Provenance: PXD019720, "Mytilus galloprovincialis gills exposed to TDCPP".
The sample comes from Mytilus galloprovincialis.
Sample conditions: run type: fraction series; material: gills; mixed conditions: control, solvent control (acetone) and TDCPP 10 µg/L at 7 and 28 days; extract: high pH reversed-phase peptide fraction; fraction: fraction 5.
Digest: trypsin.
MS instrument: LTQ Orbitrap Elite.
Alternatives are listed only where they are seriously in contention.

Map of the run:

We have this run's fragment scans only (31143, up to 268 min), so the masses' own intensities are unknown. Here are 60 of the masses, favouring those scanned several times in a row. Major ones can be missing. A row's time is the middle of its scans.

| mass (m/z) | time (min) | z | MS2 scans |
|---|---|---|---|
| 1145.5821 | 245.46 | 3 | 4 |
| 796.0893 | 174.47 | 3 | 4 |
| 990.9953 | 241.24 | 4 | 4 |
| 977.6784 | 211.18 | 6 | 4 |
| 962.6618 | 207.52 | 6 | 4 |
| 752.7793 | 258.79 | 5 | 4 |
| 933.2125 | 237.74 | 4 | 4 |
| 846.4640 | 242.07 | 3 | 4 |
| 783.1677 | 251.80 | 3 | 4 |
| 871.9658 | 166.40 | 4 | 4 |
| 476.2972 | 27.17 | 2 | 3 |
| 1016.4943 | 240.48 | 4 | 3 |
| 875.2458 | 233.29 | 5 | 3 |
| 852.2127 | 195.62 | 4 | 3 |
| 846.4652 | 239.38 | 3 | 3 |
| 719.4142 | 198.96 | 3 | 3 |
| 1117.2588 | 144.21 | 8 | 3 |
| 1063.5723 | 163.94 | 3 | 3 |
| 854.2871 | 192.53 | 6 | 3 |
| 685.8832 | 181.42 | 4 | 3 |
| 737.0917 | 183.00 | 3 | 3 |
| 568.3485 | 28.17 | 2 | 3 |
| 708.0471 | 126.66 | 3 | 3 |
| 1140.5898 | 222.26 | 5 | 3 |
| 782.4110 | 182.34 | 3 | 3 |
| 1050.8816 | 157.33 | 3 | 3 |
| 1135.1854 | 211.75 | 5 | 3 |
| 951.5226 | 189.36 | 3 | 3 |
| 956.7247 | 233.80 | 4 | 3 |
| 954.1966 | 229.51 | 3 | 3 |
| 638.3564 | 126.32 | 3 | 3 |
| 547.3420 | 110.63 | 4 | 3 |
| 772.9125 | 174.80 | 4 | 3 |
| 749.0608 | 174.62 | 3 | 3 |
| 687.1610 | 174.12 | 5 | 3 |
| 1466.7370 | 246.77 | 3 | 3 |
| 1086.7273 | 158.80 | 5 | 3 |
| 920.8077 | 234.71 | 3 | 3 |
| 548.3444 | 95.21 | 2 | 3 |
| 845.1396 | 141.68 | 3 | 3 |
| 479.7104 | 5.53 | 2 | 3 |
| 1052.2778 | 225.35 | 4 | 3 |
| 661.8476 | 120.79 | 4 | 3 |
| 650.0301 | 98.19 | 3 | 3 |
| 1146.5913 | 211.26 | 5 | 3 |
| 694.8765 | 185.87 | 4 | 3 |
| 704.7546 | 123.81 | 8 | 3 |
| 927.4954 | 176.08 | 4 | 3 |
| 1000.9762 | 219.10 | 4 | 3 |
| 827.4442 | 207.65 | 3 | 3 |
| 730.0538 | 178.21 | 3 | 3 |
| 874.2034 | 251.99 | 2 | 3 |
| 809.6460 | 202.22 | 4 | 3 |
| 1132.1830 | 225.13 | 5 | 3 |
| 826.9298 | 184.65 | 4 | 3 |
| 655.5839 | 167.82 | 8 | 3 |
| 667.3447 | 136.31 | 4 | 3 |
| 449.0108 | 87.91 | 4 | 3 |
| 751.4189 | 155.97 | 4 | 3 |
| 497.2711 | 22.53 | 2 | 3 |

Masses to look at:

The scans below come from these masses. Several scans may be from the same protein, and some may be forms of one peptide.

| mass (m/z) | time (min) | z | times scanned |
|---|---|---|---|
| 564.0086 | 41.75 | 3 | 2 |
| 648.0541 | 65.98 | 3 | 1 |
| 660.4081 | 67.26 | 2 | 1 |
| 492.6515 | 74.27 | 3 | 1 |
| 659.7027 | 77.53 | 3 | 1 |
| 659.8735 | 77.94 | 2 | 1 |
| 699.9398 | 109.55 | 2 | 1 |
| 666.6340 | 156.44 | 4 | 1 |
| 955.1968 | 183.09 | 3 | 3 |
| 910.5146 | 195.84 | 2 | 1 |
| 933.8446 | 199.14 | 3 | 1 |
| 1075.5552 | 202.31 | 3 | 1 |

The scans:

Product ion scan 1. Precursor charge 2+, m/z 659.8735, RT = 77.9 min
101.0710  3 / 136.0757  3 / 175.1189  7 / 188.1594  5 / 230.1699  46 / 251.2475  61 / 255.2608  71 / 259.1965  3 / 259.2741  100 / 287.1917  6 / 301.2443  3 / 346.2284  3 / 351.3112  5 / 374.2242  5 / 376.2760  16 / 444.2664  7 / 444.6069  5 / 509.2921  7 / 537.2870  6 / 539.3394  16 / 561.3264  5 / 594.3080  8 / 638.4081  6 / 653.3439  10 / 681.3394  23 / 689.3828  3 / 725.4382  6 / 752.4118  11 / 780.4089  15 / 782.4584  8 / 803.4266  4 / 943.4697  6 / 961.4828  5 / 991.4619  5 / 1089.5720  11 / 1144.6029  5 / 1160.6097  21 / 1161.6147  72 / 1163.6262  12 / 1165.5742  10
Putative IDs:
1) [+229.1629]-GSYGSVYK[+229.1629] (very high, 99%)
Protein: non-specific serine/threonine protein kinase (MGAL_10B033857, A0A8B6EM96)
Annotated peaks:
| m/z | ion |
|---|---|
| 376.2760 | y1 |
| 539.3394 | y2 |
| 638.4081 | y3 |
| 725.4382 | y4 |
| 782.4584 | y5 |
| 287.1917 | b1 |
| 374.2242 | b2 |
| 537.2870 | b3 |
| 594.3080 | b4 |
| 681.3394 | b5 |
| 780.4089 | b6 |
| 943.4697 | b7 |
| 259.1965 | a1 |
| 346.2284 | a2 |
| 509.2921 | a3 |
| 653.3439 | a5 |
| 752.4118 | a6 |
| 136.0757 | immonium Y |
| 230.1699 | tag ion |

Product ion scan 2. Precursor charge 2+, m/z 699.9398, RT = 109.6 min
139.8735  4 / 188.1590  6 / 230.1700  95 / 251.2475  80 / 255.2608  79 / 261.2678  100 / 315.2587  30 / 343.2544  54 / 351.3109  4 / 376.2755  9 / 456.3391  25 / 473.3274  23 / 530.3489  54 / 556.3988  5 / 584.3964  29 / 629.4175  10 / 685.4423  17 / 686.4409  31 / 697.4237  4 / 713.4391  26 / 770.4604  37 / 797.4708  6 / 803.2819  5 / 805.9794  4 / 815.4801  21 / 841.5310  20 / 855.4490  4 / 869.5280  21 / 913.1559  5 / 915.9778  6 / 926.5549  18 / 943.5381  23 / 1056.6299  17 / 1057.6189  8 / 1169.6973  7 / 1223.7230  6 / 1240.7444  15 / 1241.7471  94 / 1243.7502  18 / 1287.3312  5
Putative IDs:
1) [+229.1629]-LLQEGVGPK[+229.1629] (very high, 99%)
Protein: Trifunctional enzyme subunit alpha, mitochondrial (MGAL_10B033388, A0A8B6CMG1)
Annotated peaks:
| m/z | ion |
|---|---|
| 376.2755 | y1 |
| 473.3274 | y2 |
| 530.3489 | y3 |
| 629.4175 | y4 |
| 686.4409 | y5 |
| 815.4801 | y6 |
| 943.5381 | y7 |
| 1056.6299 | y8 |
| 343.2544 | b1 |
| 456.3391 | b2 |
| 584.3964 | b3 |
| 713.4391 | b4 |
| 770.4604 | b5 |
| 869.5280 | b6 |
| 926.5549 | b7 |
| 797.4708 | y6-H2O |
| 315.2587 | a1 |
| 556.3988 | a3 |
| 685.4423 | a4 |
| 841.5310 | a6 |
| 230.1700 | tag ion |

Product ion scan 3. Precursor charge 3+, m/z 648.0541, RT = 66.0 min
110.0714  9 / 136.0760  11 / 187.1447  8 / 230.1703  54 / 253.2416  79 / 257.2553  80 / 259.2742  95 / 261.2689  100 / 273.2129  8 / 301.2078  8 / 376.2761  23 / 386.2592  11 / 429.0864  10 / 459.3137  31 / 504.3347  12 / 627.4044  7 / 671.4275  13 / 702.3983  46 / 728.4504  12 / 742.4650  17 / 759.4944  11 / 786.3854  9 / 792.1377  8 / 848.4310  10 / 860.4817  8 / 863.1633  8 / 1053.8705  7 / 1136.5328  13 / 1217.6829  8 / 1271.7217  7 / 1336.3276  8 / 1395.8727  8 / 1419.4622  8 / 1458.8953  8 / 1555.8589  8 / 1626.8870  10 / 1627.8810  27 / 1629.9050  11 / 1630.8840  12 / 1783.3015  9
Putative IDs:
1) TK[+229.1629]PATIQLNNQQK[+229.1629] (high, 90%)
Protein: Centrin-1 (MGAL_10B019251, A0A8B6H194)
Annotated peaks:
| m/z | ion |
|---|---|
| 376.2761 | y1 |
| 504.3347 | y2 |
| 860.4817 | y5 |
| 459.3137 | b2 |
| 627.4044 | b4 |
| 728.4504 | b5 |
| 230.1703 | tag ion |

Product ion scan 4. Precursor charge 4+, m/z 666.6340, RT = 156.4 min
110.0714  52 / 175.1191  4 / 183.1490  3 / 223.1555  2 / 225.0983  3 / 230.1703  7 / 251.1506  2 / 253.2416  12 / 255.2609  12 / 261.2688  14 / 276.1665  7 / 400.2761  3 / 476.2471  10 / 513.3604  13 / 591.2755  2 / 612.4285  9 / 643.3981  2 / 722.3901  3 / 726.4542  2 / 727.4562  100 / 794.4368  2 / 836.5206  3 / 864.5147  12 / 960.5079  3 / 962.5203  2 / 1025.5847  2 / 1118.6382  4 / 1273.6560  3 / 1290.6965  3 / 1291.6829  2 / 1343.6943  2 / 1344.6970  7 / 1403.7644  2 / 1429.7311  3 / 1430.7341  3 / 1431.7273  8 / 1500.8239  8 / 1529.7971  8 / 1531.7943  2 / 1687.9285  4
Putative IDs:
1) [+229.1629]-IGLVDHIVSPLGDGLK[+229.1629]DAETR (very high, 99%)
Protein: Trifunctional enzyme subunit alpha, mitochondrial (MGAL_10B033388, A0A8B6CMG1)
Annotated peaks:
| m/z | ion |
|---|---|
| 175.1191 | y1 |
| 276.1665 | y2 |
| 476.2471 | y4 |
| 591.2755 | y5 |
| 1118.6382 | y8 |
| 1290.6965 | y10 |
| 1403.7644 | y11 |
| 1500.8239 | y12 |
| 794.4368 | y13++ |
| 400.2761 | b2 |
| 513.3604 | b3 |
| 612.4285 | b4 |
| 727.4562 | b5 |
| 864.5147 | b6 |
| 1273.6560 | y10-NH3 |
| 836.5206 | a6 |
| 223.1555 | internal HI-CO |
| 251.1506 | internal HI |
| 643.3981 | internal DGLK[+229.1629] |
| 110.0714 | immonium H |
| 230.1703 | tag ion |

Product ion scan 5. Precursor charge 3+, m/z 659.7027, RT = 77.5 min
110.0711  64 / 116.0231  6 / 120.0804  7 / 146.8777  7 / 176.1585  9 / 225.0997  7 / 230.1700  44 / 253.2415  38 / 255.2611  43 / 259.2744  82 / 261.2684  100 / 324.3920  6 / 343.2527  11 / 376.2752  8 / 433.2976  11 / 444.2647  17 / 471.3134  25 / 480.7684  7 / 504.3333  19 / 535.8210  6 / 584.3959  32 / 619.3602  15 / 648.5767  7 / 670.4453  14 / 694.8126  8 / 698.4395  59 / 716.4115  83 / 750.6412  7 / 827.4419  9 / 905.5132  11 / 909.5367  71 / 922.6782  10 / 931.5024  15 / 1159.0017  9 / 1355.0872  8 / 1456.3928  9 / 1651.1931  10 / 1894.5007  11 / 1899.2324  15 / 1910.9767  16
Putative IDs:
1) [+229.1629]-LQLNPNHSQPDAGK[+229.1629] (very high, 99%)
Protein: Uncharacterized protein (MGAL_10B006241, A0A8B6E8U4)
Annotated peaks:
| m/z | ion |
|---|---|
| 376.2752 | y1 |
| 433.2976 | y2 |
| 504.3333 | y3 |
| 619.3602 | y4 |
| 716.4115 | y5 |
| 931.5024 | y7 |
| 343.2527 | b1 |
| 471.3134 | b2 |
| 584.3959 | b3 |
| 698.4395 | b4 |
| 909.5367 | b6 |
| 827.4419 | y6-NH3 |
| 670.4453 | a4 |
| 225.0997 | internal HS |
| 110.0711 | immonium H |
| 230.1700 | tag ion |

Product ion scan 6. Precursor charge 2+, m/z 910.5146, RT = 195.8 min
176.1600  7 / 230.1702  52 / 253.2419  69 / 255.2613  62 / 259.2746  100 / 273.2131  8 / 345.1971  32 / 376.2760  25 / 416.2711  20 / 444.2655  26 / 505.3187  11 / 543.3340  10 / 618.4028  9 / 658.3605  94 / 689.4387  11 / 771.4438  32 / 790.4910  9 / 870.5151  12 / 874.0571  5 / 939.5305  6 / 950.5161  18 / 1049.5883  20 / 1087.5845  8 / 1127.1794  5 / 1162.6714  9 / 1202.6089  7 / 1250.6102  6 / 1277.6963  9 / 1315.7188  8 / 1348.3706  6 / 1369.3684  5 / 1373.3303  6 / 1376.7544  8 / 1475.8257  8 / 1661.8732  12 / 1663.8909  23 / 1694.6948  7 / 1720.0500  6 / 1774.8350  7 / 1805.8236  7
Putative IDs:
1) [+229.1629]-DVVDIVC[+57.0215]TALEK[+229.1629] (very high, 99%)
Protein: Adenosine deaminase (MGAL_10B079906, A0A8B6FHJ8)
Annotated peaks:
| m/z | ion |
|---|---|
| 376.2760 | y1 |
| 505.3187 | y2 |
| 618.4028 | y3 |
| 689.4387 | y4 |
| 790.4910 | y5 |
| 950.5161 | y6 |
| 1049.5883 | y7 |
| 1162.6714 | y8 |
| 1277.6963 | y9 |
| 1376.7544 | y10 |
| 1475.8257 | y11 |
| 345.1971 | b1 |
| 444.2655 | b2 |
| 543.3340 | b3 |
| 658.3605 | b4 |
| 771.4438 | b5 |
| 870.5151 | b6 |
| 1315.7188 | b10 |
| 416.2711 | a2 |
| 230.1702 | tag ion |

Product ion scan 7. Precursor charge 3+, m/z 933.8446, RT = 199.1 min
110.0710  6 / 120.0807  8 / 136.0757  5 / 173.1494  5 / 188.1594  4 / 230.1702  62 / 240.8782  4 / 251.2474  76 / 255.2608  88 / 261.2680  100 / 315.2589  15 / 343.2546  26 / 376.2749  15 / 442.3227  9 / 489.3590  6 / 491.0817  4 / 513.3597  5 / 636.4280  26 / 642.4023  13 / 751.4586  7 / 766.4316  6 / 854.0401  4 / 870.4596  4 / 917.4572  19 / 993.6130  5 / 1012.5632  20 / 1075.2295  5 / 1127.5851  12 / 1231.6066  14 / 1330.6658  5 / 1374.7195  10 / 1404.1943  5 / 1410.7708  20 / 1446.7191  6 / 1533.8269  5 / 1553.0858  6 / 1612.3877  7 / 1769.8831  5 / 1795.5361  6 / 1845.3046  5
Putative IDs:
1) [+229.1629]-LVAEC[+57.0215]DK[+229.1629]DGLLDFNDFLK[+229.1629] (very high, 99%)
Protein: Centrin-1 (MGAL_10B019251, A0A8B6H194)
Annotated peaks:
| m/z | ion |
|---|---|
| 376.2749 | y1 |
| 489.3590 | y2 |
| 636.4280 | y3 |
| 751.4586 | y4 |
| 1012.5632 | y6 |
| 1127.5851 | y7 |
| 1410.7708 | y10 |
| 343.2546 | b1 |
| 442.3227 | b2 |
| 513.3597 | b3 |
| 642.4023 | b4 |
| 917.4572 | b6 |
| 315.2589 | a1 |
| 120.0807 | immonium F |
| 230.1702 | tag ion |

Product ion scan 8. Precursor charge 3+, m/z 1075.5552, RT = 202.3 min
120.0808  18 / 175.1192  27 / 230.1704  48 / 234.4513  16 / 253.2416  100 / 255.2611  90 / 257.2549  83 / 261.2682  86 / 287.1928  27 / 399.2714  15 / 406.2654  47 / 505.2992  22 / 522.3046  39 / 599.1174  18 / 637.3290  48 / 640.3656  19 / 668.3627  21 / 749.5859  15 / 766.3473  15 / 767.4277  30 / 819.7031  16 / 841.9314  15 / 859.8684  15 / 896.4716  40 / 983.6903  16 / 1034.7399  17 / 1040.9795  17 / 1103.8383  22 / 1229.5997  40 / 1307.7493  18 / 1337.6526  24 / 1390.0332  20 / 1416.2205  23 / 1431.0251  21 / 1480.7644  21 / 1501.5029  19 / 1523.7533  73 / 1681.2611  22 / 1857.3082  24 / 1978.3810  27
Putative IDs:
1) [+229.1629]-GFAYVEFADK[+229.1629]DSVTTAQALDDSLFR (high, 90%)
Protein: Polyadenylate-binding protein 2 (MGAL_10B084648, A0A8B6GYV3)
Annotated peaks:
| m/z | ion |
|---|---|
| 175.1192 | y1 |
| 522.3046 | y4 |
| 637.3290 | y5 |
| 1337.6526 | y12 |
| 1523.7533 | y14 |
| 287.1928 | b1 |
| 505.2992 | b3 |
| 668.3627 | b4 |
| 767.4277 | b5 |
| 896.4716 | b6 |
| 1229.5997 | b9 |
| 406.2654 | a2 |
| 640.3656 | a4 |
| 120.0808 | immonium F |
| 230.1704 | tag ion |

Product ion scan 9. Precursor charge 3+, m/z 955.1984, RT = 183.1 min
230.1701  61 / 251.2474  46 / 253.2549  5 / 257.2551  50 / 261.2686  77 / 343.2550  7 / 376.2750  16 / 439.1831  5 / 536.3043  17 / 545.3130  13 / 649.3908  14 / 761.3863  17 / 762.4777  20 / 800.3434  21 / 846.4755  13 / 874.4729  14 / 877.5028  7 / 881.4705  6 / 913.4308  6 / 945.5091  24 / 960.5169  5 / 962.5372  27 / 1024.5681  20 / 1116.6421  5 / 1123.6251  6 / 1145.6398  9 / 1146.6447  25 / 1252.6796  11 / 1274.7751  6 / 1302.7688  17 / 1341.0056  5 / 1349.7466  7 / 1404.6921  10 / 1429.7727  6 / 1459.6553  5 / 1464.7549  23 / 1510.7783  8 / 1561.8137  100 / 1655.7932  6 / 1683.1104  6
Putative IDs:
1) [+229.1629]-LSDESLAK[+229.1629]PPDEVFDIIC[+57.0215]K[+229.1629] (very high, 99%)
Protein: non-specific serine/threonine protein kinase (MGAL_10B033857, A0A8B6EM96)
Annotated peaks:
| m/z | ion |
|---|---|
| 376.2750 | y1 |
| 536.3043 | y2 |
| 649.3908 | y3 |
| 762.4777 | y4 |
| 877.5028 | y5 |
| 1024.5681 | y6 |
| 1252.6796 | y8 |
| 1464.7549 | y10 |
| 1561.8137 | y11 |
| 343.2550 | b1 |
| 545.3130 | b3 |
| 761.3863 | b5 |
| 874.4729 | b6 |
| 945.5091 | b7 |
| 1302.7688 | b8 |
| 846.4755 | a6 |
| 1274.7751 | a8 |
| 439.1831 | internal PPDE |
| 230.1701 | tag ion |

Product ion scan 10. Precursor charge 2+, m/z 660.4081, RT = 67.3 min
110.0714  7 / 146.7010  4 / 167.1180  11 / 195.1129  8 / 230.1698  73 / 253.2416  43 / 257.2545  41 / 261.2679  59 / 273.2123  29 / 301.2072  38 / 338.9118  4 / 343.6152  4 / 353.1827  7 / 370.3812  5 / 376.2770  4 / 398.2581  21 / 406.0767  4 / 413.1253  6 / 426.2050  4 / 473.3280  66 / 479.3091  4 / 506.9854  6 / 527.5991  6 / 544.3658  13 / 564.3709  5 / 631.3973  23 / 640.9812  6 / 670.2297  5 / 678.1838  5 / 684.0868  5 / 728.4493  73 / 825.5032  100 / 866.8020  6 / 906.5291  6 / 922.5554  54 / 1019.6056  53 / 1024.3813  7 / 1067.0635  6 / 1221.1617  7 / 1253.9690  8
Putative IDs:
1) [+229.1629]-APPPPSAPK[+229.1629] (very high, 99%)
Protein: LIM domain-binding protein 3 (MGAL_10B062920, A0A8B6DNG4)
Annotated peaks:
| m/z | ion |
|---|---|
| 376.2770 | y1 |
| 473.3280 | y2 |
| 544.3658 | y3 |
| 631.3973 | y4 |
| 728.4493 | y5 |
| 825.5032 | y6 |
| 922.5554 | y7 |
| 1019.6056 | y8 |
| 301.2072 | b1 |
| 398.2581 | b2 |
| 273.2123 | a1 |
| 167.1180 | internal PP-CO |
| 195.1129 | internal PP |
| 353.1827 | internal PPSA |
| 230.1698 | tag ion |

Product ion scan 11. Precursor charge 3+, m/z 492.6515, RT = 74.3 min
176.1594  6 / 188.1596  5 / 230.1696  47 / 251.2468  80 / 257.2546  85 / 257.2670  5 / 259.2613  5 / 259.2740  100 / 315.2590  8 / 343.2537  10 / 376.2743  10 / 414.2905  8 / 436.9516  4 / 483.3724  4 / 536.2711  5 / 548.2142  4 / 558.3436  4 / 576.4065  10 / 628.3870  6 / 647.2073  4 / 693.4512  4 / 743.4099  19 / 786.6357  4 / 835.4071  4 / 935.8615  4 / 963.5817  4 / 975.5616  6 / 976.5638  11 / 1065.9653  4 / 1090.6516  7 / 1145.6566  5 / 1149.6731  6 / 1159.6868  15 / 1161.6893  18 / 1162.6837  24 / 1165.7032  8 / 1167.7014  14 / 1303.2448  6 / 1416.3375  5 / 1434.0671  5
Putative IDs:
1) [+229.1629]-IAVDDK[+229.1629]K[+229.1629] (high, 90%)
Protein: Trifunctional enzyme subunit alpha, mitochondrial (MGAL_10B033388, A0A8B6CMG1)
Annotated peaks:
| m/z | ion |
|---|---|
| 376.2743 | y1 |
| 963.5817 | y4 |
| 343.2537 | b1 |
| 414.2905 | b2 |
| 628.3870 | b4 |
| 743.4099 | b5 |
| 558.3436 | y6-H2O++ |
| 315.2590 | a1 |
| 230.1696 | tag ion |

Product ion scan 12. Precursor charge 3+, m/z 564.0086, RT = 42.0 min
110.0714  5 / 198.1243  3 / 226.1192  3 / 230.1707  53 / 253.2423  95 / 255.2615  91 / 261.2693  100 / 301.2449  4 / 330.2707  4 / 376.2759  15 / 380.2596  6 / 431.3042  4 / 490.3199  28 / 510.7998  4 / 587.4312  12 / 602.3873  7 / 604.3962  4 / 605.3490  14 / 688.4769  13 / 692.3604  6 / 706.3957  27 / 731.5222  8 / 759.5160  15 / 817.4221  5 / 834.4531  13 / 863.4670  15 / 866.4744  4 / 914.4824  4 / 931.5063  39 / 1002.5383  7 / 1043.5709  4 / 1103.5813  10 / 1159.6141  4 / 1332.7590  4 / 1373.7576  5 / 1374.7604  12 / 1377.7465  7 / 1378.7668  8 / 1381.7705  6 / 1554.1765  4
Putative IDs:
1) [+229.1629]-K[+229.1629]TAPQTDNK[+229.1629] (very high, 99%)
Protein: Plasminogen activator inhibitor 1 RNA-binding protein (MGAL_10B089879, A0A8B6ER32)
Annotated peaks:
| m/z | ion |
|---|---|
| 376.2759 | y1 |
| 490.3199 | y2 |
| 605.3490 | y3 |
| 706.3957 | y4 |
| 834.4531 | y5 |
| 931.5063 | y6 |
| 1002.5383 | y7 |
| 1103.5813 | y8 |
| 587.4312 | b1 |
| 688.4769 | b2 |
| 759.5160 | b3 |
| 380.2596 | b3++ |
| 817.4221 | y5-NH3 |
| 914.4824 | y6-NH3 |
| 731.5222 | a3 |
| 230.1707 | tag ion |

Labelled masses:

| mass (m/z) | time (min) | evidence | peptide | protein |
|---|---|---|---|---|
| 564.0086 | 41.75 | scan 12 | [+229.1629]-K[+229.1629]TAPQTDNK[+229.1629] | Plasminogen activator inhibitor 1 RNA-binding protein (A0A8B6ER32) |
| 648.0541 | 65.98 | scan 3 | TK[+229.1629]PATIQLNNQQK[+229.1629] | Centrin-1 (A0A8B6H194) |
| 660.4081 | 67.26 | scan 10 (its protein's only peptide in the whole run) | [+229.1629]-APPPPSAPK[+229.1629] | LIM domain-binding protein 3 (A0A8B6DNG4) (rests on one peptide) |
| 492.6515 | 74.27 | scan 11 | [+229.1629]-IAVDDK[+229.1629]K[+229.1629] | Trifunctional enzyme subunit alpha, mitochondrial (A0A8B6CMG1) |
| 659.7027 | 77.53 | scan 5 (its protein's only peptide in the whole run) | [+229.1629]-LQLNPNHSQPDAGK[+229.1629] | Uncharacterized protein (A0A8B6E8U4) (rests on one peptide) |
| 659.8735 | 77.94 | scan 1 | [+229.1629]-GSYGSVYK[+229.1629] | non-specific serine/threonine protein kinase (A0A8B6EM96) |
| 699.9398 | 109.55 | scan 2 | [+229.1629]-LLQEGVGPK[+229.1629] | Trifunctional enzyme subunit alpha, mitochondrial (A0A8B6CMG1) |
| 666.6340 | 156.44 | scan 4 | [+229.1629]-IGLVDHIVSPLGDGLK[+229.1629]DAETR | Trifunctional enzyme subunit alpha, mitochondrial (A0A8B6CMG1) |
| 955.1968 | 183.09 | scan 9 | [+229.1629]-LSDESLAK[+229.1629]PPDEVFDIIC[+57.0215]K[+229.1629] | non-specific serine/threonine protein kinase (A0A8B6EM96) |
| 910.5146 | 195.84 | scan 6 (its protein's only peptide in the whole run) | [+229.1629]-DVVDIVC[+57.0215]TALEK[+229.1629] | Adenosine deaminase (A0A8B6FHJ8) (rests on one peptide) |
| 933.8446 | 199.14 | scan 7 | [+229.1629]-LVAEC[+57.0215]DK[+229.1629]DGLLDFNDFLK[+229.1629] | Centrin-1 (A0A8B6H194) |
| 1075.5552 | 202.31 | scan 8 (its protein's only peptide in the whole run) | [+229.1629]-GFAYVEFADK[+229.1629]DSVTTAQALDDSLFR | Polyadenylate-binding protein 2 (A0A8B6GYV3) (rests on one peptide) |

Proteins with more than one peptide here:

- Scans 1 and 9: 2 peptides of non-specific serine/threonine protein kinase (MGAL_10B033857, A0A8B6EM96). These scans cover residues 23-41 and 45-52 of its 493 residues.
- Scans 2, 4 and 11: 3 peptides of Trifunctional enzyme subunit alpha, mitochondrial (MGAL_10B033388, A0A8B6CMG1). These scans cover residues 159-165, 214-234 and 562-570 of its 764 residues.
- Scans 3 and 7: 2 peptides of Centrin-1 (MGAL_10B019251, A0A8B6H194). These scans cover residues 6-18 and 60-77 of its 171 residues.